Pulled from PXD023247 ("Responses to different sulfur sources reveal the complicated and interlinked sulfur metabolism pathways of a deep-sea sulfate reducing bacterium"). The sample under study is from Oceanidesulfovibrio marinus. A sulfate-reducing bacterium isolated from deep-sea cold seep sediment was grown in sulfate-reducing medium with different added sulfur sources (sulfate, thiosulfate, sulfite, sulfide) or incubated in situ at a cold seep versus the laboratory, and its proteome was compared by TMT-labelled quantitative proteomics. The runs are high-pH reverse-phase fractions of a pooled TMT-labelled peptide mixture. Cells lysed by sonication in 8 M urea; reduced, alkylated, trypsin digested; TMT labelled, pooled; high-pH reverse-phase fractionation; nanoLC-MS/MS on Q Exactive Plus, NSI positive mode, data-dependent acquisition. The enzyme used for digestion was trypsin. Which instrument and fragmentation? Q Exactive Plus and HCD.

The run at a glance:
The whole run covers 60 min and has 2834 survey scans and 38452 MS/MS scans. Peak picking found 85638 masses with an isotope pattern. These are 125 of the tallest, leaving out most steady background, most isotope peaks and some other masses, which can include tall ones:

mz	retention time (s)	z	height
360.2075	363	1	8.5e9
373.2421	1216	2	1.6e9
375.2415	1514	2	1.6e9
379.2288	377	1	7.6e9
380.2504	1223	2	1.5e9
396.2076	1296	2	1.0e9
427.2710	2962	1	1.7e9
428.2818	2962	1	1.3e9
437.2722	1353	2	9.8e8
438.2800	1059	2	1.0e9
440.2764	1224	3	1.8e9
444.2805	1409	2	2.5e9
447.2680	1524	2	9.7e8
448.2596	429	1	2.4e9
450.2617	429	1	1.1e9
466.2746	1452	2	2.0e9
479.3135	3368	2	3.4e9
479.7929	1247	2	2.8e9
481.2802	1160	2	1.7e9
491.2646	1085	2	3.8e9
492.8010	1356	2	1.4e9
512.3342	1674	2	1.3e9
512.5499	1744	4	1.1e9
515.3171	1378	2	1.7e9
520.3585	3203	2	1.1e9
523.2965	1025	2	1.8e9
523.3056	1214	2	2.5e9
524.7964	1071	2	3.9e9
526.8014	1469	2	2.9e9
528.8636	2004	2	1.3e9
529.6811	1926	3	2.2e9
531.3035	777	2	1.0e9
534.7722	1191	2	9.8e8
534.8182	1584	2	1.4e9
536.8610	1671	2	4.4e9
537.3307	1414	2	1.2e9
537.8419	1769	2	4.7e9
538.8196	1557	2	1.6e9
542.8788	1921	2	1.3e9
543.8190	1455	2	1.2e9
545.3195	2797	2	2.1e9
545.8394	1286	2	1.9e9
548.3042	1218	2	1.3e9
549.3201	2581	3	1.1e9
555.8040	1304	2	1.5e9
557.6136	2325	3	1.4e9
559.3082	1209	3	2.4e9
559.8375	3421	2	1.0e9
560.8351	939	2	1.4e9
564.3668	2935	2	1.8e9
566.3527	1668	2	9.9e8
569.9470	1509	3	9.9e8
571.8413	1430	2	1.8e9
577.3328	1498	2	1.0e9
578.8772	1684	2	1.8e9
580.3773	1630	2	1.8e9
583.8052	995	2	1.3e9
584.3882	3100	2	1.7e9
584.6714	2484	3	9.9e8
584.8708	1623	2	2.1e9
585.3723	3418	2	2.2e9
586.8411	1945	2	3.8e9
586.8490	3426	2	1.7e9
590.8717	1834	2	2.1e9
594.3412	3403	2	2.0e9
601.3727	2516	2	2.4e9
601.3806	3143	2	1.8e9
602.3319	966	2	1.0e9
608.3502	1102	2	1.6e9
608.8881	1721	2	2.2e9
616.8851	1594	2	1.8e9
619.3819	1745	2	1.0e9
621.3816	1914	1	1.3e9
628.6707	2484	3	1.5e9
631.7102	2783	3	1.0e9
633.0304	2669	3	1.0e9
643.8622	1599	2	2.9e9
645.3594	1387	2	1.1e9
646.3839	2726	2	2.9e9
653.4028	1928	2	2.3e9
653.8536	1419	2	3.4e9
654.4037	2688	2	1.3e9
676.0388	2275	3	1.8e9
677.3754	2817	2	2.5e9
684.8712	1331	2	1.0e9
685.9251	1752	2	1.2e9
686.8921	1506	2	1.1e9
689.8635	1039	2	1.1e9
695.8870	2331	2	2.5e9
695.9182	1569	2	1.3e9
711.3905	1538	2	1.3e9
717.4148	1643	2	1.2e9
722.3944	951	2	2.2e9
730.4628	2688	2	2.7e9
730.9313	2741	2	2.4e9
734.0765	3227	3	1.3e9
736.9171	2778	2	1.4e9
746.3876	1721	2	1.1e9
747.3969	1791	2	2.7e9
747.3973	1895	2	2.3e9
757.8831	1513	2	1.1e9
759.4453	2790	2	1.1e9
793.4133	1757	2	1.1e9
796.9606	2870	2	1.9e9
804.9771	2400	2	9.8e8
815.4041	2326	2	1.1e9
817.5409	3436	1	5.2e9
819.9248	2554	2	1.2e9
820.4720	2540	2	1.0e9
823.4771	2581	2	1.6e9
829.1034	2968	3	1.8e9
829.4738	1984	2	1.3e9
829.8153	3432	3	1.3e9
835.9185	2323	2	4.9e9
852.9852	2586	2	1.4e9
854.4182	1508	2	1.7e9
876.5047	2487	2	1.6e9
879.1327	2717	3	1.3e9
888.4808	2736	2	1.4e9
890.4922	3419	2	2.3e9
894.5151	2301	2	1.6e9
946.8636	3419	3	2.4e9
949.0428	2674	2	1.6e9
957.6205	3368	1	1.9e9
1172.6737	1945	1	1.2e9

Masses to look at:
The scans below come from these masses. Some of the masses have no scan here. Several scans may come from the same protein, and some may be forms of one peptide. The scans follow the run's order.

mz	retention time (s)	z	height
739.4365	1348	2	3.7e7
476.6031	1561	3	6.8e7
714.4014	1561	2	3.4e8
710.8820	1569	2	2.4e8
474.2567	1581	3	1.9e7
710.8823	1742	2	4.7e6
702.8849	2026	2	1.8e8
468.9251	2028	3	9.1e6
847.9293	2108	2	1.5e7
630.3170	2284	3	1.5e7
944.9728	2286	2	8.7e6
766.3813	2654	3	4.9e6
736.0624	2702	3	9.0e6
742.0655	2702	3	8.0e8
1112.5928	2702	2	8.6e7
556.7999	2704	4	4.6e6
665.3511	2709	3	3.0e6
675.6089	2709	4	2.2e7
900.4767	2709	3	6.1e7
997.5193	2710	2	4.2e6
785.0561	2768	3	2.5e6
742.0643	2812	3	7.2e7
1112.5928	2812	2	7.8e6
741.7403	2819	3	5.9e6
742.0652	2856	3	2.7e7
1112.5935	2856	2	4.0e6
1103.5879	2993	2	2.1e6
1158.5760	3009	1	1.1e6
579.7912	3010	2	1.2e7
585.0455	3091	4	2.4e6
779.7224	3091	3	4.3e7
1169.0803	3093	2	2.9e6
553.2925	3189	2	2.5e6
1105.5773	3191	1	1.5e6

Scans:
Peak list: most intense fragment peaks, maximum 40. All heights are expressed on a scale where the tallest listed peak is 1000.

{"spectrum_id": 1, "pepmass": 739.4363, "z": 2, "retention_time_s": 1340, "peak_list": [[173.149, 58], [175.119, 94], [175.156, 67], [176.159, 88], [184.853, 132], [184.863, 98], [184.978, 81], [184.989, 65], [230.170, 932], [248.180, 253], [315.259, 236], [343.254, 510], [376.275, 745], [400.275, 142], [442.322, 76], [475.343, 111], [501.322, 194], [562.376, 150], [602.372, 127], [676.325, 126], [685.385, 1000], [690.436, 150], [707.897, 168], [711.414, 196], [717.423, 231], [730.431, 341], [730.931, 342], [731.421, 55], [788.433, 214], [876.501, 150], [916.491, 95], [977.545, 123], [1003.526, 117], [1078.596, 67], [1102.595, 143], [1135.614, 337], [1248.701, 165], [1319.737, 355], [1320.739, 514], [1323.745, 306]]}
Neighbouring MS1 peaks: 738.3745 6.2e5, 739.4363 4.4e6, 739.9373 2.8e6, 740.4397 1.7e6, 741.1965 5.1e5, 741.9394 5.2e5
Interpretation: [+229.1629]-LGTTGEQSVK[+229.1629] (prob. 99%)
Protein: Amino acid ABC transporter substrate-binding protein (DQK91_19230, A0A6P1ZBH2)
Fragment annotation:
m/z 376.275: y1
m/z 475.343: y2
m/z 562.376: y3
m/z 690.436: y4
m/z 876.501: y6
m/z 977.545: y7
m/z 1078.596: y8
m/z 1135.614: y9
m/z 343.254: b1
m/z 400.275: b2
m/z 501.322: b3
m/z 602.372: b4
m/z 788.433: b6
m/z 916.491: b7
m/z 1003.526: b8
m/z 1102.595: b9
m/z 315.259: a1
m/z 730.431: precursor-H2O(2+)
m/z 230.170: whole tag
m/z 730.931: precursor-H2O(2+) M+1

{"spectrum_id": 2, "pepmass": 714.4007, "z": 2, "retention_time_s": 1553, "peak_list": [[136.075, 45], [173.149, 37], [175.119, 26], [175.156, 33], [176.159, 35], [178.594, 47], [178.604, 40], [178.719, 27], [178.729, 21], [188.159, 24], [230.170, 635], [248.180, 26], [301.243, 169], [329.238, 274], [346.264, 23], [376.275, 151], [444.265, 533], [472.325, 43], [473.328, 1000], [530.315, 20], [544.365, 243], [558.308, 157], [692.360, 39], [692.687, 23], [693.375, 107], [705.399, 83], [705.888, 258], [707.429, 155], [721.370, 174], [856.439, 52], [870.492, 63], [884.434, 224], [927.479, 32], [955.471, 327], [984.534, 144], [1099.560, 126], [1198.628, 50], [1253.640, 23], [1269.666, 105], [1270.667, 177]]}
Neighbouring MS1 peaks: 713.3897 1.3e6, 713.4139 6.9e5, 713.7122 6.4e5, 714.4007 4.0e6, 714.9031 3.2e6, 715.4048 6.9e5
Interpretation: [+229.1629]-VDNYYAPK[+229.1629] (prob. 99%)
Protein: dTDP-4-dehydrorhamnose 3,5-epimerase (rfbC, A0A6P1ZQ69)
Fragment annotation:
m/z 376.275: y1
m/z 473.328: y2
m/z 544.365: y3
m/z 707.429: y4
m/z 870.492: y5
m/z 984.534: y6
m/z 1099.560: y7
m/z 329.238: b1
m/z 444.265: b2
m/z 558.308: b3
m/z 721.370: b4
m/z 884.434: b5
m/z 955.471: b6
m/z 301.243: a1
m/z 530.315: a3
m/z 693.375: a4
m/z 856.439: a5
m/z 927.479: a6
m/z 705.399: precursor-H2O(2+)
m/z 705.888: precursor-NH3(2+)
m/z 136.075: imm. Y
m/z 230.170: whole tag

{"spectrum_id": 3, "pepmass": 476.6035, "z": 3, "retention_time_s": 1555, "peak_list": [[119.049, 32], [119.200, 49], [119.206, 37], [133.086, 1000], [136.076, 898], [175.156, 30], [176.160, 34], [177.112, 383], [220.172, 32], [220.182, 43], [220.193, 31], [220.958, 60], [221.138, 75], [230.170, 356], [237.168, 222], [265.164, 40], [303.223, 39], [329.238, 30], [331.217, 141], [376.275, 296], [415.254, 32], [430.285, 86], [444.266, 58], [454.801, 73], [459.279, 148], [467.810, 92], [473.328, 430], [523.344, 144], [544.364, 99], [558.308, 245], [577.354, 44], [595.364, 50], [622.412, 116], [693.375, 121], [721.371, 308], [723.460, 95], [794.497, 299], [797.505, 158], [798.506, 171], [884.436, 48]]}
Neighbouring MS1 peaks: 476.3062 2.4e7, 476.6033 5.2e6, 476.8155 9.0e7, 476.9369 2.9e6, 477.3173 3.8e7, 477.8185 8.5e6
The same neutral mass as scan 2, at another charge and at about the same time. Shared peaks include that scan's b1, b2, b3, b4, b5, y1, y2 and y3.
Interpretation: [+229.1629]-VDNYYAPK[+229.1629] (prob. 99%)
Protein: dTDP-4-dehydrorhamnose 3,5-epimerase (rfbC, A0A6P1ZQ69)
Fragment annotation:
m/z 376.275: y1
m/z 473.328: y2
m/z 237.168: y2(2+)
m/z 544.364: y3
m/z 329.238: b1
m/z 444.266: b2
m/z 558.308: b3
m/z 721.371: b4
m/z 884.436: b5
m/z 693.375: a4
m/z 136.076: imm. Y
m/z 230.170: whole tag

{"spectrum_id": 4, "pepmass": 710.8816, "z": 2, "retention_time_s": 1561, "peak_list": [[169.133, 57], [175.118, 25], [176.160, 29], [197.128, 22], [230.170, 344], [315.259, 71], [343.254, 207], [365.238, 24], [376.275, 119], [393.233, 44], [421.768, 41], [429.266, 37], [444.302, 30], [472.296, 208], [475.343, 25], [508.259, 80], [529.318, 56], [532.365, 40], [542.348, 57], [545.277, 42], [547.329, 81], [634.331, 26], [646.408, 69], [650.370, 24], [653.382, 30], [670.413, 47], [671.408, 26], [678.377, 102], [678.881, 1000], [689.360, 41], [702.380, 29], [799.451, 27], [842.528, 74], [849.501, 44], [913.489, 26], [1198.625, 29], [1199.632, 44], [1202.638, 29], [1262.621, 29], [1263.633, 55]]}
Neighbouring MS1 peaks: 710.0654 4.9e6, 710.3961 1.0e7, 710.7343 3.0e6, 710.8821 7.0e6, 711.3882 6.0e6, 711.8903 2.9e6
Interpretation: [+229.1629]-YDM[+15.9949]IYNK[+229.1629] (prob. 90%)
Protein: Amino acid ABC transporter substrate-binding protein (DQK91_19230, A0A6P1ZBH2)
Fragment annotation:
m/z 376.275: y1
m/z 653.382: y3
m/z 393.233: b1
m/z 508.259: b2
m/z 849.501: y5-CH4SO
m/z 365.238: a1
m/z 678.881: precursor-CH4SO(2+)
m/z 230.170: whole tag

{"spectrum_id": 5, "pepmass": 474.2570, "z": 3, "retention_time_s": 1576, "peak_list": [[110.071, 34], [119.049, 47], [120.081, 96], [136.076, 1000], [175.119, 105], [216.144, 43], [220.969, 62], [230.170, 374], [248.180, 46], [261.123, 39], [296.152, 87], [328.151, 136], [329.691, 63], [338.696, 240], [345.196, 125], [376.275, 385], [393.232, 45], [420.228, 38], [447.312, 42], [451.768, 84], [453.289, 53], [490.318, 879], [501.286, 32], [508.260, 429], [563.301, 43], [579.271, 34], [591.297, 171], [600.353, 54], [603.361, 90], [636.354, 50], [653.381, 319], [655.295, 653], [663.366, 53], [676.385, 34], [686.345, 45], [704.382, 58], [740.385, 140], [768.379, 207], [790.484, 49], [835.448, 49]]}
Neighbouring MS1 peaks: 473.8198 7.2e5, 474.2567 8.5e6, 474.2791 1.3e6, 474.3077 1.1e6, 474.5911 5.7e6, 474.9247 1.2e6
The same neutral mass as scan 4, in a different charge state and at about the same time. Recurring here: scan 4's b1, b2, y1 and y3.
Interpretation: [+229.1629]-YDM[+15.9949]IYNK[+229.1629] (prob. 99%)
Protein: Amino acid ABC transporter substrate-binding protein (DQK91_19230, A0A6P1ZBH2)
Fragment annotation:
m/z 376.275: y1
m/z 490.318: y2
m/z 653.381: y3
m/z 393.232: b1
m/z 508.260: b2
m/z 655.295: b3
m/z 768.379: b4
m/z 636.354: y3-NH3
m/z 591.297: b3-CH4SO
m/z 704.382: b4-CH4SO
m/z 740.385: a4
m/z 136.076: imm. Y
m/z 230.170: whole tag

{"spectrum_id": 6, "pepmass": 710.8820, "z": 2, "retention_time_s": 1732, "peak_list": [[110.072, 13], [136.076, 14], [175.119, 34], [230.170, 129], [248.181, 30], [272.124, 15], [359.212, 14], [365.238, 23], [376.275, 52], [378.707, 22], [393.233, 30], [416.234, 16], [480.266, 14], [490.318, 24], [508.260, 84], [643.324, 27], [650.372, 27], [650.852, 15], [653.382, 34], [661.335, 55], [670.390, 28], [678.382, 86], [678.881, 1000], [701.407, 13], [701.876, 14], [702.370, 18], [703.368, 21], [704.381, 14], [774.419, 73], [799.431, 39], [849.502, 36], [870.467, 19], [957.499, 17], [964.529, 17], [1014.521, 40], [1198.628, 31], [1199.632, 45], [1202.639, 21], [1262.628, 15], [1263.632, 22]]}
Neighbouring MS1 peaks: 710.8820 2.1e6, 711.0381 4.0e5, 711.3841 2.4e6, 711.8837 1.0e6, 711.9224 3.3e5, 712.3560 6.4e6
The same neutral mass as scan 5, in a different charge state, but 3 min later. The peaks in common include that scan's b1, b2, y1, y2 and y3.
Interpretation: [+229.1629]-YDM[+15.9949]IYNK[+229.1629] (prob. 90%)
Protein: Amino acid ABC transporter substrate-binding protein (DQK91_19230, A0A6P1ZBH2)
Fragment annotation:
m/z 376.275: y1
m/z 490.318: y2
m/z 653.382: y3
m/z 393.233: b1
m/z 508.260: b2
m/z 849.502: y5-CH4SO
m/z 964.529: y6-CH4SO
m/z 704.381: b4-CH4SO
m/z 365.238: a1
m/z 480.266: a2
m/z 678.881: precursor-CH4SO(2+)
m/z 701.876: precursor-H2O(2+)
m/z 702.370: precursor-NH3(2+)
m/z 136.076: imm. Y
m/z 230.170: whole tag

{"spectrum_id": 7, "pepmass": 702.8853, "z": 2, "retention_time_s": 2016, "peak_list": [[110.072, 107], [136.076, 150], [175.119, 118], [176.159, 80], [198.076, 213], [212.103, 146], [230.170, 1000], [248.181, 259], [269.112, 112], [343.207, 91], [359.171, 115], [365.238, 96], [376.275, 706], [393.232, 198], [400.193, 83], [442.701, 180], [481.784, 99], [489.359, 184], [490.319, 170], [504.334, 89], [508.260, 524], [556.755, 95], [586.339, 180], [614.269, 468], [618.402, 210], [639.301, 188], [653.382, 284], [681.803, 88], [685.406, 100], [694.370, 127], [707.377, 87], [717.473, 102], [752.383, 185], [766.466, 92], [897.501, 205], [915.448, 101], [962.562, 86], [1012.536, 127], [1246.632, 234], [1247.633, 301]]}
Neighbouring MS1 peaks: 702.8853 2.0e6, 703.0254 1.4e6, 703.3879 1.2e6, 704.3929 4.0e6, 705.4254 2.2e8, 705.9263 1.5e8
Compared with scan 4, this peptide measures about 15.99 Da lighter. Recurring here: scan 4's b1, b2, y1 and y3.
Interpretation: [+229.1629]-YDMIYNK[+229.1629] (prob. 99%)
Protein: Amino acid ABC transporter substrate-binding protein (DQK91_19230, A0A6P1ZBH2)
Fragment annotation:
m/z 376.275: y1
m/z 490.319: y2
m/z 653.382: y3
m/z 766.466: y4
m/z 897.501: y5
m/z 1012.536: y6
m/z 393.232: b1
m/z 508.260: b2
m/z 639.301: b3
m/z 752.383: b4
m/z 915.448: b5
m/z 365.238: a1
m/z 694.370: precursor-NH3(2+)
m/z 136.076: imm. Y
m/z 230.170: whole tag

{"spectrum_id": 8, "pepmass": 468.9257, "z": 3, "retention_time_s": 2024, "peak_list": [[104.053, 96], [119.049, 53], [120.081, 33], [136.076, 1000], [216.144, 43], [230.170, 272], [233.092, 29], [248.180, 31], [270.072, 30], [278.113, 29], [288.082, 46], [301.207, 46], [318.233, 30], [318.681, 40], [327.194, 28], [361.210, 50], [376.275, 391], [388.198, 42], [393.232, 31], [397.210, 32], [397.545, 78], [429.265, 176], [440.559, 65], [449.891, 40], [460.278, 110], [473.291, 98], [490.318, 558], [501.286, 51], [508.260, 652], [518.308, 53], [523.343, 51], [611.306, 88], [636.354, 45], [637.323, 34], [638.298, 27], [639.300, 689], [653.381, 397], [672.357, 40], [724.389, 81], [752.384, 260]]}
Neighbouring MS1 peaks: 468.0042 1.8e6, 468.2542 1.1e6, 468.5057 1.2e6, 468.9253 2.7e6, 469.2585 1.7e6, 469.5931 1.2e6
Same neutral mass as scan 7, in a different charge state and at about the same time. Shared peaks include scan 7's b1, b2, b3, b4, y1, y2 and y3.
Interpretation: [+229.1629]-YDMIYNK[+229.1629] (prob. 99%)
Protein: Amino acid ABC transporter substrate-binding protein (DQK91_19230, A0A6P1ZBH2)
Fragment annotation:
m/z 376.275: y1
m/z 490.318: y2
m/z 653.381: y3
m/z 327.194: y3(2+)
m/z 393.232: b1
m/z 508.260: b2
m/z 639.300: b3
m/z 752.384: b4
m/z 473.291: y2-NH3
m/z 636.354: y3-NH3
m/z 318.681: y3-NH3(2+)
m/z 611.306: a3
m/z 724.389: a4
m/z 278.113: int YN
m/z 104.053: imm. M
m/z 136.076: imm. Y
m/z 230.170: whole tag

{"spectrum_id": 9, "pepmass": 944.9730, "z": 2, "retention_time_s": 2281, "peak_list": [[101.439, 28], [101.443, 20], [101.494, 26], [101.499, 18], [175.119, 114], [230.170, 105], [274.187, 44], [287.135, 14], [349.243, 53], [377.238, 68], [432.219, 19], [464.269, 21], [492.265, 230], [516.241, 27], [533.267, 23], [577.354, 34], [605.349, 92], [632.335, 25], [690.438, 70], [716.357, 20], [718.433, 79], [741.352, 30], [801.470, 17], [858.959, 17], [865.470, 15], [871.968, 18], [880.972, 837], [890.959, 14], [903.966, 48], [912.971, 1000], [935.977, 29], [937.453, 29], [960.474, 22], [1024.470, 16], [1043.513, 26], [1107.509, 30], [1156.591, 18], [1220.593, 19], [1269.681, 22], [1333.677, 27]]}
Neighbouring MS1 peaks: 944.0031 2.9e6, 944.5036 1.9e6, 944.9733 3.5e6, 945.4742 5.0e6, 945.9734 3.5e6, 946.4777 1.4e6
Interpretation: [+229.1629]-FDIIM[+15.9949]SGM[+15.9949]TVTQER (prob. 99%)
Protein: Amino acid ABC transporter substrate-binding protein (DQK91_19230, A0A6P1ZBH2)
Fragment annotation:
m/z 175.119: y1
m/z 432.219: y3
m/z 533.267: y4
m/z 632.335: y5
m/z 1024.470: y9
m/z 377.238: b1
m/z 492.265: b2
m/z 605.349: b3
m/z 718.433: b4
m/z 865.470: b5
m/z 287.135: y2-NH3
m/z 516.241: y4-NH3
m/z 716.357: y6-NH3
m/z 960.474: y9-CH4SO
m/z 1107.509: y10-CH4SO
m/z 1220.593: y11-CH4SO
m/z 1333.677: y12-CH4SO
m/z 801.470: b5-CH4SO
m/z 349.243: a1
m/z 464.269: a2
m/z 577.354: a3
m/z 690.438: a4
m/z 912.971: precursor-CH4SO(2+)
m/z 230.170: whole tag

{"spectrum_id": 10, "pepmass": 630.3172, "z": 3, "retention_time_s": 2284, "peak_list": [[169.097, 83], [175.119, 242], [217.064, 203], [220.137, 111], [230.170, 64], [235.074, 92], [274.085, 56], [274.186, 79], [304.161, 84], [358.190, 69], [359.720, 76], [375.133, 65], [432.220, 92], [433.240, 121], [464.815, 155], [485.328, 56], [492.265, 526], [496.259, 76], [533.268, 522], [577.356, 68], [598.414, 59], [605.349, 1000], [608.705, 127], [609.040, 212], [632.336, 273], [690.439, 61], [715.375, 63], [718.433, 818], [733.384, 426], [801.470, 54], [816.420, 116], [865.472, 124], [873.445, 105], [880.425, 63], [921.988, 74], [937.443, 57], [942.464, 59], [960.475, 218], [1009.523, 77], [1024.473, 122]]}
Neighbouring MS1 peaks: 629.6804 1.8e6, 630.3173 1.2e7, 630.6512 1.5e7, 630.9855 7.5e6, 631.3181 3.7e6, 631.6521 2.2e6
The same neutral mass as scan 9, in a different charge state and at about the same time. Shared peaks include that scan's b3, b4, b5, y1, y3, y4, y5 and y9.
Interpretation: [+229.1629]-FDIIM[+15.9949]SGM[+15.9949]TVTQER (prob. 99%)
Protein: Amino acid ABC transporter substrate-binding protein (DQK91_19230, A0A6P1ZBH2)
Fragment annotation:
m/z 175.119: y1
m/z 304.161: y2
m/z 432.220: y3
m/z 533.268: y4
m/z 632.336: y5
m/z 733.384: y6
m/z 880.425: y7
m/z 937.443: y8
m/z 1024.473: y9
m/z 492.265: b2
m/z 605.349: b3
m/z 718.433: b4
m/z 865.472: b5
m/z 1009.523: b7
m/z 715.375: y6-H2O
m/z 358.190: y6-H2O(2+)
m/z 816.420: y7-CH4SO
m/z 873.445: y8-CH4SO
m/z 960.475: y9-CH4SO
m/z 801.470: b5-CH4SO
m/z 577.356: a3
m/z 690.439: a4
m/z 217.064: int M[+15.9949]S-H2O
m/z 235.074: int M[+15.9949]S
m/z 230.170: whole tag

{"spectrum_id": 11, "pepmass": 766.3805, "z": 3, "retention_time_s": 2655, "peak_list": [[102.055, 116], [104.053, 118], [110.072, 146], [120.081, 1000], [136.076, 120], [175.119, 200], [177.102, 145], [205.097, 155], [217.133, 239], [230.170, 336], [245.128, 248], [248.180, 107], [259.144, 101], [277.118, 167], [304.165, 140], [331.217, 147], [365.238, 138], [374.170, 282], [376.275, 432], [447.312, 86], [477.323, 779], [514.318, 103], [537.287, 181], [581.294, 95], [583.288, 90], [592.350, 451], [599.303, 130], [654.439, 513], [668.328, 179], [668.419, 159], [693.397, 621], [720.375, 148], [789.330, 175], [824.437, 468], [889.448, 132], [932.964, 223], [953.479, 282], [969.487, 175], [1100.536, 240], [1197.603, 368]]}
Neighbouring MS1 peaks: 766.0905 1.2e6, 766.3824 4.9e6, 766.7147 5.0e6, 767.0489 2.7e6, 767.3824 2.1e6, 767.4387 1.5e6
Interpretation: [+229.1629]-VGFESGYMPFEMTDTK[+229.1629] (prob. 99%)
Protein: Amino acid ABC transporter substrate-binding protein (DQK91_19230, A0A6P1ZBH2)
Fragment annotation:
m/z 376.275: y1
m/z 477.323: y2
m/z 592.350: y3
m/z 693.397: y4
m/z 824.437: y5
m/z 953.479: y6
m/z 599.303: y8(2+)
m/z 969.487: b7
m/z 1100.536: b8
m/z 177.102: int GF-CO
m/z 205.097: int GF
m/z 217.133: int PF-CO
m/z 245.128: int PF
m/z 277.118: int FE
m/z 374.170: int PFE
m/z 102.055: imm. E
m/z 104.053: imm. M
m/z 120.081: imm. F
m/z 136.076: imm. Y
m/z 230.170: whole tag

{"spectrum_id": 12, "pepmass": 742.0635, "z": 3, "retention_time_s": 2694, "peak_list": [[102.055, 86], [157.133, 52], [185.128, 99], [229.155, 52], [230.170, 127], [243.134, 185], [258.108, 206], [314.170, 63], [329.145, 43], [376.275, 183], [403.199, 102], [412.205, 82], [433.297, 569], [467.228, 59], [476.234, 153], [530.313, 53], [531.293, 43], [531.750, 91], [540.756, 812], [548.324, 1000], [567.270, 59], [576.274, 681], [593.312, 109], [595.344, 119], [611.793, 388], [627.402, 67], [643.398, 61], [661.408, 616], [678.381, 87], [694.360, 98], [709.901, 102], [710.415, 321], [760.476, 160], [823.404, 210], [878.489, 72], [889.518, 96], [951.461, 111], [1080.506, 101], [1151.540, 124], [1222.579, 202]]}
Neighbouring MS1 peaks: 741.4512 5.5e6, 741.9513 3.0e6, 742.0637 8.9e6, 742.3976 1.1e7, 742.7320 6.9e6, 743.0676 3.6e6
Interpretation: [+229.1629]-SFETEQEAALEVLN[+0.9840]GK[+229.1629] (prob. 99%)
Protein: Amino acid ABC transporter substrate-binding protein (DQK91_19230, A0A6P1ZBH2)
Fragment annotation:
m/z 376.275: y1
m/z 433.297: y2
m/z 548.324: y3
m/z 661.408: y4
m/z 760.476: y5
m/z 889.518: y6
m/z 593.312: b3
m/z 694.360: b4
m/z 823.404: b5
m/z 951.461: b6
m/z 1080.506: b7
m/z 1151.540: b8
m/z 1222.579: b9
m/z 530.313: y3-H2O
m/z 531.293: y3-NH3
m/z 643.398: y4-H2O
m/z 157.133: int AL-CO
m/z 185.128: int AL
m/z 243.134: int LE
m/z 258.108: int EQ
m/z 314.170: int ALE
m/z 329.145: int QEA
m/z 102.055: imm. E
m/z 230.170: whole tag

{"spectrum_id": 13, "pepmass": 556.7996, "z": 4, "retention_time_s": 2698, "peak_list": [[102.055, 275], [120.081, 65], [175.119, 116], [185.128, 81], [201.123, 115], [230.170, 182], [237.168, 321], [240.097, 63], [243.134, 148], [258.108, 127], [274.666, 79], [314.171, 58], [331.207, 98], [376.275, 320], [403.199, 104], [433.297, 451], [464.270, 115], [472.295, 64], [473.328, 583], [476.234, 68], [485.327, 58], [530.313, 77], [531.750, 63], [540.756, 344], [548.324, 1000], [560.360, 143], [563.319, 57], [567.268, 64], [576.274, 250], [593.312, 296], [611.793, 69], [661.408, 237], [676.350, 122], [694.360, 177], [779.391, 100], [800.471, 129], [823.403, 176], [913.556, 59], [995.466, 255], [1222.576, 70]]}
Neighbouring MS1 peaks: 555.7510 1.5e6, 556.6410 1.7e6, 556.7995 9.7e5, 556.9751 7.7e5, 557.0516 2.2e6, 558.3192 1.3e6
The same neutral mass as scan 12, in a different charge state and at about the same time. Recurring here: scan 12's b3, b4, b5, b9, y1, y2, y3 and y4.
Interpretation: [+229.1629]-SFETEQEAALEVLN[+0.9840]GK[+229.1629] (prob. 99%)
Protein: Amino acid ABC transporter substrate-binding protein (DQK91_19230, A0A6P1ZBH2)
Fragment annotation:
m/z 376.275: y1
m/z 433.297: y2
m/z 548.324: y3
m/z 274.666: y3(2+)
m/z 661.408: y4
m/z 331.207: y4(2+)
m/z 464.270: b2
m/z 593.312: b3
m/z 694.360: b4
m/z 823.403: b5
m/z 1222.576: b9
m/z 530.313: y3-H2O
m/z 676.350: b4-H2O
m/z 185.128: int AL
m/z 240.097: int EQ-H2O
m/z 243.134: int LE
m/z 258.108: int EQ
m/z 314.171: int ALE
m/z 102.055: imm. E
m/z 120.081: imm. F
m/z 230.170: whole tag

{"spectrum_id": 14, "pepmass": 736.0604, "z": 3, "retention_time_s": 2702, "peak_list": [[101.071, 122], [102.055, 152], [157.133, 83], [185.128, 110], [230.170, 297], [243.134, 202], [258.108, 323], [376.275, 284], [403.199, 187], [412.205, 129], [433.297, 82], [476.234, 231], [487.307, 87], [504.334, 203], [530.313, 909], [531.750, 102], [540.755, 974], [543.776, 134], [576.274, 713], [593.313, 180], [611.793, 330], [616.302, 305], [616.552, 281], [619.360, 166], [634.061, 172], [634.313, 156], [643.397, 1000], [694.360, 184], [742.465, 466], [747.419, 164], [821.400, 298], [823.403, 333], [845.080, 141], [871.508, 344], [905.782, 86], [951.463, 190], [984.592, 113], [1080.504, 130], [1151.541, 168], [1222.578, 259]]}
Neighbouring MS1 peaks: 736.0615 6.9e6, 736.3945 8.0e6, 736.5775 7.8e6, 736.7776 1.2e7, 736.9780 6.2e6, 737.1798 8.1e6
Compared with scan 12, this peptide measures about 18.01 Da lighter. Shared peaks include scan 12's b4, b5, b6, b7, b8, b9, y1 and y2. Moved by the same mass: that scan's y3 to 530.313, y4 to 643.397, y5 to 742.465, y6 to 871.508.
Interpretation: [+229.1629]-SFETEQEAALEVLN[-17.0265]GK[+229.1629] (prob. 75%)
Protein: Amino acid ABC transporter substrate-binding protein (DQK91_19230, A0A6P1ZBH2), if the peptide is right
Fragment annotation:
m/z 376.275: y1
m/z 433.297: y2
m/z 530.313: y3
m/z 643.397: y4
m/z 742.465: y5
m/z 871.508: y6
m/z 984.592: y7
m/z 593.313: b3
m/z 694.360: b4
m/z 823.403: b5
m/z 951.463: b6
m/z 1080.504: b7
m/z 1151.541: b8
m/z 1222.578: b9
m/z 157.133: int AL-CO
m/z 185.128: int AL
m/z 243.134: int LE
m/z 258.108: int EQ
m/z 101.071: imm. Q
m/z 102.055: imm. E
m/z 230.170: whole tag

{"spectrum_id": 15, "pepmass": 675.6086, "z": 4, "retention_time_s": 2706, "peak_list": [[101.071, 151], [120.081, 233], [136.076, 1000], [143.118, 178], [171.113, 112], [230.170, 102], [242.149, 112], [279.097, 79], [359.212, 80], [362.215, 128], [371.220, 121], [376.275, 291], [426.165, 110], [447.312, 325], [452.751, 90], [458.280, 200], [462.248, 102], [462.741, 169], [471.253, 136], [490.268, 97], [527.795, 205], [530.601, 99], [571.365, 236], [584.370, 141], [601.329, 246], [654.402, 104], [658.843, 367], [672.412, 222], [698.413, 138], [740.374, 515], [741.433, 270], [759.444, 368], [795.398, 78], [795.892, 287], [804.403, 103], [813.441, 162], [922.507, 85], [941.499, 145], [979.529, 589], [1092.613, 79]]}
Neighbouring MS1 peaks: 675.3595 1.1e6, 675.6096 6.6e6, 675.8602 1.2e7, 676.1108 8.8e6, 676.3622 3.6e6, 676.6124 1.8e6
Interpretation: [+229.1629]-EVLTSYGLQYDFIQDNHAK[+229.1629] (prob. 99%)
Protein: dTDP-4-dehydrorhamnose 3,5-epimerase (rfbC, A0A6P1ZQ69)
Fragment annotation:
m/z 376.275: y1
m/z 447.312: y2
m/z 584.370: y3
m/z 698.413: y4
m/z 813.441: y5
m/z 941.499: y6
m/z 471.253: y6(2+)
m/z 527.795: y7(2+)
m/z 601.329: y8(2+)
m/z 658.843: y9(2+)
m/z 740.374: y10(2+)
m/z 804.403: y11(2+)
m/z 359.212: b1
m/z 458.280: b2
m/z 571.365: b3
m/z 672.412: b4
m/z 759.444: b5
m/z 922.507: b6
m/z 979.529: b7
m/z 1092.613: b8
m/z 462.248: y6-H2O(2+)
m/z 462.741: y6-NH3(2+)
m/z 795.398: y11-H2O(2+)
m/z 795.892: y11-NH3(2+)
m/z 654.402: b4-H2O
m/z 741.433: b5-H2O
m/z 143.118: int GL-CO
m/z 171.113: int GL
m/z 242.149: int LQ
m/z 279.097: int YD
m/z 426.165: int YDF
m/z 101.071: imm. Q
m/z 120.081: imm. F
m/z 136.076: imm. Y
m/z 230.170: whole tag

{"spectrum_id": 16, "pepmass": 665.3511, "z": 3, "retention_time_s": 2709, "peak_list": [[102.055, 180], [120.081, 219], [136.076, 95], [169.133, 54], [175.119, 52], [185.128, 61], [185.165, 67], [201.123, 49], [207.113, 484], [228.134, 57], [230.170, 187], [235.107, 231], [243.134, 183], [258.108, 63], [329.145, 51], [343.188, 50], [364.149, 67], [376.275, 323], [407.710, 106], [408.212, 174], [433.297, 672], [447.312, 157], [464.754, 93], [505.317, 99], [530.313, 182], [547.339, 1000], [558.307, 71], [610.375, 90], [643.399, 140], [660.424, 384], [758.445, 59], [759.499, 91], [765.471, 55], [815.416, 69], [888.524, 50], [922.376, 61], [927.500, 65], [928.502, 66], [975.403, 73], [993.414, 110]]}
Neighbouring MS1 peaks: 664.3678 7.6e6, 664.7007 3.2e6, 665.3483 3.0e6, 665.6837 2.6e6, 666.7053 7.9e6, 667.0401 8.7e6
Interpretation: SFETEQEAALEVLNGK[+229.1629] (prob. 99%)
Protein: Amino acid ABC transporter substrate-binding protein (DQK91_19230, A0A6P1ZBH2)
Fragment annotation:
m/z 376.275: y1
m/z 433.297: y2
m/z 547.339: y3
m/z 660.424: y4
m/z 235.107: b2
m/z 364.149: b3
m/z 922.376: b8
m/z 993.414: b9
m/z 530.313: y3-NH3
m/z 643.399: y4-NH3
m/z 975.403: b9-H2O
m/z 207.113: a2
m/z 185.128: int AL
m/z 228.134: int LN
m/z 243.134: int LE
m/z 258.108: int EQ
m/z 329.145: int QEA
m/z 102.055: imm. E
m/z 120.081: imm. F
m/z 230.170: whole tag

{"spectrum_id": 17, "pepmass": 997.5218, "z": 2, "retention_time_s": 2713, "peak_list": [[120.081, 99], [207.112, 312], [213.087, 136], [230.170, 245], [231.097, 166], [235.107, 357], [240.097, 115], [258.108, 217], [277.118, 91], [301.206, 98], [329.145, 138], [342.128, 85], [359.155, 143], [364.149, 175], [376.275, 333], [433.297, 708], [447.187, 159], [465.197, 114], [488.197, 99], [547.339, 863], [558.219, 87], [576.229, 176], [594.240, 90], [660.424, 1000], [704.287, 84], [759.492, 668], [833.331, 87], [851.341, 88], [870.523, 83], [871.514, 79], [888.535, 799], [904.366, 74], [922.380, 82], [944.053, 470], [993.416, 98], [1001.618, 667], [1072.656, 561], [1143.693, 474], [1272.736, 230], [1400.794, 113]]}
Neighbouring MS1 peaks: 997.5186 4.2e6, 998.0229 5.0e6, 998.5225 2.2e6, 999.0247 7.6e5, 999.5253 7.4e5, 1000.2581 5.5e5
Same neutral mass as scan 16, at another charge and at about the same time. The peaks in common include that scan's b2, b3, b8, b9, y1, y2, y3 and y4.
Interpretation: SFETEQEAALEVLNGK[+229.1629] (prob. 99%)
Protein: Amino acid ABC transporter substrate-binding protein (DQK91_19230, A0A6P1ZBH2)
Fragment annotation:
m/z 376.275: y1
m/z 433.297: y2
m/z 547.339: y3
m/z 660.424: y4
m/z 759.492: y5
m/z 888.535: y6
m/z 1001.618: y7
m/z 1072.656: y8
m/z 1143.693: y9
m/z 1272.736: y10
m/z 1400.794: y11
m/z 235.107: b2
m/z 364.149: b3
m/z 465.197: b4
m/z 594.240: b5
m/z 851.341: b7
m/z 922.380: b8
m/z 993.416: b9
m/z 870.523: y6-H2O
m/z 871.514: y6-NH3
m/z 447.187: b4-H2O
m/z 576.229: b5-H2O
m/z 704.287: b6-H2O
m/z 833.331: b7-H2O
m/z 904.366: b8-H2O
m/z 207.112: a2
m/z 213.087: int ET-H2O
m/z 231.097: int ET
m/z 240.097: int EQ-H2O
m/z 258.108: int EQ
m/z 277.118: int FE
m/z 329.145: int QEA
m/z 359.155: int TEQ
m/z 488.197: int ETEQ
m/z 120.081: imm. F
m/z 230.170: whole tag

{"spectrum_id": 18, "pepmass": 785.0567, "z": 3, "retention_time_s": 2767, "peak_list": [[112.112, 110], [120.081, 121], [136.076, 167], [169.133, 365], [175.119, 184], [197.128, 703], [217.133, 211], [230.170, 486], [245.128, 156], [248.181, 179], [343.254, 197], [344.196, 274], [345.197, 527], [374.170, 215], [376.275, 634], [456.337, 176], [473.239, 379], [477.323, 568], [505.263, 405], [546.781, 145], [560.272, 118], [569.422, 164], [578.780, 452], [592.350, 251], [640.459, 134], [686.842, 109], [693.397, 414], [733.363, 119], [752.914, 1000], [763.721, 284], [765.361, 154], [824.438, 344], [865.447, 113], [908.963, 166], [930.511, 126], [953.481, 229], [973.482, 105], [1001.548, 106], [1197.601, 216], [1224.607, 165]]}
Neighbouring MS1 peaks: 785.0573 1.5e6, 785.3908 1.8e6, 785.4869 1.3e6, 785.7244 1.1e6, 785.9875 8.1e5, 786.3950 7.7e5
Relative to scan 11, this peptide measures about 56.03 Da heavier. The peaks in common include that scan's y1, y2, y3, y4, y5 and y6.
Interpretation: LRVGFESGYM[+15.9949]PFEMTDTK[+229.1629] (prob. 90%)
Protein: Amino acid ABC transporter substrate-binding protein (DQK91_19230, A0A6P1ZBH2)
Fragment annotation:
m/z 376.275: y1
m/z 477.323: y2
m/z 592.350: y3
m/z 693.397: y4
m/z 824.438: y5
m/z 953.481: y6
m/z 1197.601: y8
m/z 505.263: b9(2+)
m/z 578.780: b10(2+)
m/z 765.361: b13(2+)
m/z 763.721: precursor-CH4SO(3+)
m/z 374.170: int PFE
m/z 120.081: imm. F
m/z 136.076: imm. Y
m/z 230.170: whole tag

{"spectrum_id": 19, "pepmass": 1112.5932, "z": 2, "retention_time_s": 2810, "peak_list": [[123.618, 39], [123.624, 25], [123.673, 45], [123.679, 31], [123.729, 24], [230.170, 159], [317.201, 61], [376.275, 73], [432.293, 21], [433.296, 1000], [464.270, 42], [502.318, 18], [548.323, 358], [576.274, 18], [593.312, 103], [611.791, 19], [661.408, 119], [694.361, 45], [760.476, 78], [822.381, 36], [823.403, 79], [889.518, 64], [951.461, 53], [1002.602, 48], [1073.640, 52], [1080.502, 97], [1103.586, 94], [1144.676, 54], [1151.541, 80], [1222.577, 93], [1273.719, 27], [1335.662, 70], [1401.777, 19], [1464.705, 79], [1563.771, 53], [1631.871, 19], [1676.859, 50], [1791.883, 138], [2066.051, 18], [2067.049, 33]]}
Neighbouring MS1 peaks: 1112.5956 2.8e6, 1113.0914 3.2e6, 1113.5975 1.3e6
The same neutral mass as scan 13, in a different charge state, but 2 min later. Shared peaks include scan 13's b3, b4, b5, b9, y1, y2, y3 and y4.
Interpretation: [+229.1629]-SFETEQEAALEVLN[+0.9840]GK[+229.1629] (prob. 99%)
Protein: Amino acid ABC transporter substrate-binding protein (DQK91_19230, A0A6P1ZBH2)
Fragment annotation:
m/z 376.275: y1
m/z 433.296: y2
m/z 548.323: y3
m/z 661.408: y4
m/z 760.476: y5
m/z 889.518: y6
m/z 1002.602: y7
m/z 1073.640: y8
m/z 1144.676: y9
m/z 1273.719: y10
m/z 1401.777: y11
m/z 1631.871: y13
m/z 317.201: b1
m/z 464.270: b2
m/z 593.312: b3
m/z 694.361: b4
m/z 823.403: b5
m/z 951.461: b6
m/z 1080.502: b7
m/z 1151.541: b8
m/z 1222.577: b9
m/z 1335.662: b10
m/z 1464.705: b11
m/z 1563.771: b12
m/z 1676.859: b13
m/z 1791.883: b14
m/z 1103.586: precursor-H2O(2+)
m/z 230.170: whole tag

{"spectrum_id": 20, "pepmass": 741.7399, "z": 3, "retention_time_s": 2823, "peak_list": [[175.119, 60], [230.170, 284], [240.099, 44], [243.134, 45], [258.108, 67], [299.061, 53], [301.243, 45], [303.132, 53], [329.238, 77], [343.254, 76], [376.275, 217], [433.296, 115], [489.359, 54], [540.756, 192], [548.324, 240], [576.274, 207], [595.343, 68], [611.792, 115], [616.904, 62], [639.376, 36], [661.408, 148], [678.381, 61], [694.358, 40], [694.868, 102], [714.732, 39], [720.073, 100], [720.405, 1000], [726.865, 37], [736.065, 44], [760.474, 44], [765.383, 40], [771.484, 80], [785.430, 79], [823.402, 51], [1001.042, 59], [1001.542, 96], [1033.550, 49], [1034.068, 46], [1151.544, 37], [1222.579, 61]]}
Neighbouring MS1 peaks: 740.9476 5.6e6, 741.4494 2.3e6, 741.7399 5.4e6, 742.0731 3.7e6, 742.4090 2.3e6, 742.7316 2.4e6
Against scan 16, this peptide measures about 229.17 Da heavier. Recurring here: that scan's y1 and y2. Shifted by that mass: scan 16's b8 to 1151.544, b9 to 1222.579.
Interpretation: [+229.1629]-SFETEQEAALEVLNGK[+229.1629] (prob. 90%)
Protein: Amino acid ABC transporter substrate-binding protein (DQK91_19230, A0A6P1ZBH2)
Fragment annotation:
m/z 376.275: y1
m/z 433.296: y2
m/z 694.358: b4
m/z 823.402: b5
m/z 1151.544: b8
m/z 1222.579: b9
m/z 736.065: precursor-NH3(3+)
m/z 230.170: whole tag

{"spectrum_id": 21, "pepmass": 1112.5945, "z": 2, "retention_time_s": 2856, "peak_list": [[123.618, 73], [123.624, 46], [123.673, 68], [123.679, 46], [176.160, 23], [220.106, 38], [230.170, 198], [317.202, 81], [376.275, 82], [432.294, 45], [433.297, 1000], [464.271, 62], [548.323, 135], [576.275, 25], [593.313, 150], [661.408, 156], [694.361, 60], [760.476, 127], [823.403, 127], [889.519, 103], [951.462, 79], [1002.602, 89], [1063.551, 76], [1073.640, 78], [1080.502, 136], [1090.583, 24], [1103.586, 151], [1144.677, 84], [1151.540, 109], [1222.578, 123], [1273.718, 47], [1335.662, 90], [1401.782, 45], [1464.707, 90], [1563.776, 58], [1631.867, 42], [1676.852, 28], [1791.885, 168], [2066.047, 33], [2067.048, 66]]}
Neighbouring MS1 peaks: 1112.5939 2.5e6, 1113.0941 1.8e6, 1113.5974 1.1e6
Same precursor as scan 19. Recurring here: that scan's y5, y6, y7, y8, y9, y10, y11 and y13.
Interpretation: [+229.1629]-SFETEQEAALEVLN[+0.9840]GK[+229.1629] (prob. 99%)
Protein: Amino acid ABC transporter substrate-binding protein (DQK91_19230, A0A6P1ZBH2)
Fragment annotation:
m/z 376.275: y1
m/z 433.297: y2
m/z 548.323: y3
m/z 661.408: y4
m/z 760.476: y5
m/z 889.519: y6
m/z 1002.602: y7
m/z 1073.640: y8
m/z 1144.677: y9
m/z 1273.718: y10
m/z 1401.782: y11
m/z 1631.867: y13
m/z 317.202: b1
m/z 464.271: b2
m/z 593.313: b3
m/z 694.361: b4
m/z 823.403: b5
m/z 951.462: b6
m/z 1080.502: b7
m/z 1151.540: b8
m/z 1222.578: b9
m/z 1335.662: b10
m/z 1464.707: b11
m/z 1563.776: b12
m/z 1676.852: b13
m/z 1791.885: b14
m/z 1103.586: precursor-H2O(2+)
m/z 230.170: whole tag

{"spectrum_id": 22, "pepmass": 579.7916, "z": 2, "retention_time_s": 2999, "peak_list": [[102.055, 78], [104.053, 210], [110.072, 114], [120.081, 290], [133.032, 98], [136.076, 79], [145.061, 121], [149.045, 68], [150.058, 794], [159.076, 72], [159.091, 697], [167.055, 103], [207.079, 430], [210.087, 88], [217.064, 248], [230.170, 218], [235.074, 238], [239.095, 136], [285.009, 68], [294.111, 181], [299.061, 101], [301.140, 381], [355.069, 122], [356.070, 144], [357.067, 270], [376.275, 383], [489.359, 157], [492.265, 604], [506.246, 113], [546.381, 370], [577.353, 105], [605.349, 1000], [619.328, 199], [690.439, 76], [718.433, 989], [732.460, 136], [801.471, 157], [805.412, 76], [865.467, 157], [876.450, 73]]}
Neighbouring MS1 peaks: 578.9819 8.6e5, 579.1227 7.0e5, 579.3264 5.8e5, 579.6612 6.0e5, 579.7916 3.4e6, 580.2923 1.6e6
Compared with scan 10, the neutral mass is about 730.36 Da lighter. Recurring here: scan 10's b2, b3, b4 and b5. Shifted by that mass: that scan's y7 to 150.058 (y1 here), y8 to 207.079 (y2 here), y9 to 294.111 (y3 here).
Interpretation: [+229.1629]-FDIIM[+15.9949]SGM (prob. 99%)
Protein: Amino acid ABC transporter substrate-binding protein (DQK91_19230, A0A6P1ZBH2)
Fragment annotation:
m/z 150.058: y1
m/z 207.079: y2
m/z 294.111: y3
m/z 492.265: b2
m/z 605.349: b3
m/z 718.433: b4
m/z 865.467: b5
m/z 801.471: b5-CH4SO
m/z 577.353: a3
m/z 690.439: a4
m/z 145.061: int SG
m/z 217.064: int M[+15.9949]S-H2O
m/z 235.074: int M[+15.9949]S
m/z 104.053: imm. M
m/z 120.081: imm. F
m/z 230.170: whole tag

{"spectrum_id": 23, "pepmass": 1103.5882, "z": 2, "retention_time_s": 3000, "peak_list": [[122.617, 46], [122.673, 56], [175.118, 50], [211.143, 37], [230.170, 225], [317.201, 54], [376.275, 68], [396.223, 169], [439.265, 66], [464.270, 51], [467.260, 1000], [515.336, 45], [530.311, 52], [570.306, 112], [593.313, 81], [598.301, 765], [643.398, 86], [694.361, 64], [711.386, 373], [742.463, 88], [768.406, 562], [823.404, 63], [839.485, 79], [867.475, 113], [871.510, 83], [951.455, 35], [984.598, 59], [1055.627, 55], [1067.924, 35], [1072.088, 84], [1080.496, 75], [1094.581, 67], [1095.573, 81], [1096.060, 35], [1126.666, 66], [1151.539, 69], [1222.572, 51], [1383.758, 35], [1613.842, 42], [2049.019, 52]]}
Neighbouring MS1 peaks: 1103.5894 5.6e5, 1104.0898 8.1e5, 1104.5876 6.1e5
Against scan 20, this peptide measures about 17.04 Da lighter. The peaks in common include scan 20's b4, b5, b8, b9 and y1.
Interpretation: [+229.1629]-SFETEQEAALEVLN[-17.0265]GK[+229.1629] (prob. 75%)
Protein: Amino acid ABC transporter substrate-binding protein (DQK91_19230, A0A6P1ZBH2), if the peptide is right
Fragment annotation:
m/z 376.275: y1
m/z 530.311: y3
m/z 643.398: y4
m/z 742.463: y5
m/z 871.510: y6
m/z 984.598: y7
m/z 1055.627: y8
m/z 1126.666: y9
m/z 1383.758: y11
m/z 1613.842: y13
m/z 317.201: b1
m/z 464.270: b2
m/z 593.313: b3
m/z 694.361: b4
m/z 823.404: b5
m/z 951.455: b6
m/z 1080.496: b7
m/z 1151.539: b8
m/z 1222.572: b9
m/z 1094.581: precursor-H2O(2+)
m/z 230.170: whole tag

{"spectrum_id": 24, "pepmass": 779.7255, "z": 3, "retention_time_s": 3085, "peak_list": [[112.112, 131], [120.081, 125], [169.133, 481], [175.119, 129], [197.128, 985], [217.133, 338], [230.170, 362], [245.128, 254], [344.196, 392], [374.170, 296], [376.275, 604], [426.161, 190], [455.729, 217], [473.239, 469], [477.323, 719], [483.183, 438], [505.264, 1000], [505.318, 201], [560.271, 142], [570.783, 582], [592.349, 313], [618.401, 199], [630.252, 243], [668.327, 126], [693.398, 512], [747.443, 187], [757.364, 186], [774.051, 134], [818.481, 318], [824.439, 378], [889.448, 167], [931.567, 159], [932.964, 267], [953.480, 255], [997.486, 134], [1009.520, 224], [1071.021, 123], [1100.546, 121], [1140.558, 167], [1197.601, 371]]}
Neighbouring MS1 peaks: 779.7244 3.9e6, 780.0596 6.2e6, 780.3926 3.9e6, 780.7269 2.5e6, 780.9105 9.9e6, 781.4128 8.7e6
Relative to scan 18, this peptide measures about 15.99 Da lighter. Recurring here: that scan's b9(2+), y1, y2, y3, y4, y5, y6 and y8. Moved by the same mass, divided by the ion's charge: that scan's b10(2+) to 570.783, b13(2+) to 757.364.
Interpretation: LRVGFESGYMPFEMTDTK[+229.1629] (prob. 90%)
Protein: Amino acid ABC transporter substrate-binding protein (DQK91_19230, A0A6P1ZBH2)
Fragment annotation:
m/z 376.275: y1
m/z 477.323: y2
m/z 592.349: y3
m/z 693.398: y4
m/z 824.439: y5
m/z 953.480: y6
m/z 1100.546: y7
m/z 1197.601: y8
m/z 1009.520: b9
m/z 505.264: b9(2+)
m/z 1140.558: b10
m/z 570.783: b10(2+)
m/z 757.364: b13(2+)
m/z 774.051: precursor-NH3(3+)
m/z 217.133: int PF-CO
m/z 245.128: int PF
m/z 374.170: int PFE
m/z 120.081: imm. F
m/z 230.170: whole tag

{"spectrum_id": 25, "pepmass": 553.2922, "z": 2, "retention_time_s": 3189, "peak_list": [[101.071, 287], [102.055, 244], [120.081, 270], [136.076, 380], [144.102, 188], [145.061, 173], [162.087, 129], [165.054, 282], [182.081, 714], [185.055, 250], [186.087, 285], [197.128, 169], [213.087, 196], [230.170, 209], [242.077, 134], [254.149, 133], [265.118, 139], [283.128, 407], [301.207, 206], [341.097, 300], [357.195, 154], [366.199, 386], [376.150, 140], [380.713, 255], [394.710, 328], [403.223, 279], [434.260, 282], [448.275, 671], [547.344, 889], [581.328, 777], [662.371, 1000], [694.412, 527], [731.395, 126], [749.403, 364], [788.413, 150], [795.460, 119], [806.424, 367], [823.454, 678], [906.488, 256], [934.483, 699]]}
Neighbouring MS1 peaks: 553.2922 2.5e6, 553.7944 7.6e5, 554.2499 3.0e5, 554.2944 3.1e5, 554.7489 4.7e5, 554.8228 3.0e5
Interpretation: [+229.1629]-GFFLETY (prob. 98%)
Protein: dTDP-4-dehydrorhamnose 3,5-epimerase (rfbC, A0A6P1ZQ69)
Fragment annotation:
m/z 182.081: y1
m/z 283.128: y2
m/z 434.260: b2
m/z 581.328: b3
m/z 694.412: b4
m/z 823.454: b5
m/z 265.118: y2-H2O
m/z 906.488: b6-H2O
m/z 795.460: a5
m/z 102.055: imm. E
m/z 120.081: imm. F
m/z 136.076: imm. Y
m/z 230.170: whole tag

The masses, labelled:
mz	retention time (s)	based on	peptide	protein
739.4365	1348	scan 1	[+229.1629]-LGTTGEQSVK[+229.1629]	Amino acid ABC transporter substrate-binding protein (A0A6P1ZBH2)
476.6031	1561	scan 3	[+229.1629]-VDNYYAPK[+229.1629]	rfbC
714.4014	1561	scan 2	[+229.1629]-VDNYYAPK[+229.1629]	rfbC
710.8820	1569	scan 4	[+229.1629]-YDM[+15.9949]IYNK[+229.1629]	Amino acid ABC transporter substrate-binding protein (A0A6P1ZBH2)
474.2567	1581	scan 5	[+229.1629]-YDM[+15.9949]IYNK[+229.1629]	Amino acid ABC transporter substrate-binding protein (A0A6P1ZBH2)
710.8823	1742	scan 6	[+229.1629]-YDM[+15.9949]IYNK[+229.1629]	Amino acid ABC transporter substrate-binding protein (A0A6P1ZBH2)
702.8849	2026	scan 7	[+229.1629]-YDMIYNK[+229.1629]	Amino acid ABC transporter substrate-binding protein (A0A6P1ZBH2)
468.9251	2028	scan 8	[+229.1629]-YDMIYNK[+229.1629]	Amino acid ABC transporter substrate-binding protein (A0A6P1ZBH2)
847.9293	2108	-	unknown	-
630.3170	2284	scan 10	[+229.1629]-FDIIM[+15.9949]SGM[+15.9949]TVTQER	Amino acid ABC transporter substrate-binding protein (A0A6P1ZBH2)
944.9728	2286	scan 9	[+229.1629]-FDIIM[+15.9949]SGM[+15.9949]TVTQER	Amino acid ABC transporter substrate-binding protein (A0A6P1ZBH2)
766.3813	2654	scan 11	[+229.1629]-VGFESGYMPFEMTDTK[+229.1629]	Amino acid ABC transporter substrate-binding protein (A0A6P1ZBH2)
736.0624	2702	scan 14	[+229.1629]-SFETEQEAALEVLN[-17.0265]GK[+229.1629] (uncertain)	Amino acid ABC transporter substrate-binding protein (A0A6P1ZBH2), if the peptide is right
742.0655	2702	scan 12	[+229.1629]-SFETEQEAALEVLN[+0.9840]GK[+229.1629]	Amino acid ABC transporter substrate-binding protein (A0A6P1ZBH2)
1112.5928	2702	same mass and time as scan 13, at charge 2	[+229.1629]-SFETEQEAALEVLN[+0.9840]GK[+229.1629]	Amino acid ABC transporter substrate-binding protein (A0A6P1ZBH2)
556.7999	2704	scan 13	[+229.1629]-SFETEQEAALEVLN[+0.9840]GK[+229.1629]	Amino acid ABC transporter substrate-binding protein (A0A6P1ZBH2)
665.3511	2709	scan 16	SFETEQEAALEVLNGK[+229.1629]	Amino acid ABC transporter substrate-binding protein (A0A6P1ZBH2)
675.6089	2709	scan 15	[+229.1629]-EVLTSYGLQYDFIQDNHAK[+229.1629]	rfbC
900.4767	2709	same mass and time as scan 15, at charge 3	[+229.1629]-EVLTSYGLQYDFIQDNHAK[+229.1629]	rfbC
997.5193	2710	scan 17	SFETEQEAALEVLNGK[+229.1629]	Amino acid ABC transporter substrate-binding protein (A0A6P1ZBH2)
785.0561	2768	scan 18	LRVGFESGYM[+15.9949]PFEMTDTK[+229.1629]	Amino acid ABC transporter substrate-binding protein (A0A6P1ZBH2)
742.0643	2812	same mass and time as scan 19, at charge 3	[+229.1629]-SFETEQEAALEVLN[+0.9840]GK[+229.1629]	Amino acid ABC transporter substrate-binding protein (A0A6P1ZBH2)
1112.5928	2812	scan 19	[+229.1629]-SFETEQEAALEVLN[+0.9840]GK[+229.1629]	Amino acid ABC transporter substrate-binding protein (A0A6P1ZBH2)
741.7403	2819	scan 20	[+229.1629]-SFETEQEAALEVLNGK[+229.1629]	Amino acid ABC transporter substrate-binding protein (A0A6P1ZBH2)
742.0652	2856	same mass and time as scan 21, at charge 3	[+229.1629]-SFETEQEAALEVLN[+0.9840]GK[+229.1629]	Amino acid ABC transporter substrate-binding protein (A0A6P1ZBH2)
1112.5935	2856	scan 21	[+229.1629]-SFETEQEAALEVLN[+0.9840]GK[+229.1629]	Amino acid ABC transporter substrate-binding protein (A0A6P1ZBH2)
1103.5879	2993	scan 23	[+229.1629]-SFETEQEAALEVLN[-17.0265]GK[+229.1629] (uncertain)	Amino acid ABC transporter substrate-binding protein (A0A6P1ZBH2), if the peptide is right
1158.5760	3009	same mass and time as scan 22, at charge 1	[+229.1629]-FDIIM[+15.9949]SGM	Amino acid ABC transporter substrate-binding protein (A0A6P1ZBH2)
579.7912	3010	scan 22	[+229.1629]-FDIIM[+15.9949]SGM	Amino acid ABC transporter substrate-binding protein (A0A6P1ZBH2)
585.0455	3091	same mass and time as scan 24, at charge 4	LRVGFESGYMPFEMTDTK[+229.1629]	Amino acid ABC transporter substrate-binding protein (A0A6P1ZBH2)
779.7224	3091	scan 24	LRVGFESGYMPFEMTDTK[+229.1629]	Amino acid ABC transporter substrate-binding protein (A0A6P1ZBH2)
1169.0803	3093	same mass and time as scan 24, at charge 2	LRVGFESGYMPFEMTDTK[+229.1629]	Amino acid ABC transporter substrate-binding protein (A0A6P1ZBH2)
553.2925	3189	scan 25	[+229.1629]-GFFLETY	rfbC
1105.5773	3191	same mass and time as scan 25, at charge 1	[+229.1629]-GFFLETY	rfbC

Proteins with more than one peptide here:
- Scans 1, 4, 5, 6, 7, 8, 9, 10, 11, 12, 13, 16, 17, 18, 19, 20, 21, 22 and 24: 7 peptides of Amino acid ABC transporter substrate-binding protein (DQK91_19230, A0A6P1ZBH2). These scans cover residues 40-57, 98-111, 155-164, 174-189 and 253-259 of its 272 residues. Scans 14 and 23 may belong here too.
- Scans 2, 3, 15 and 25: 3 peptides of dTDP-4-dehydrorhamnose 3,5-epimerase (rfbC, A0A6P1ZQ69). These scans cover residues 24-30, 33-51 and 133-140 of its 185 residues.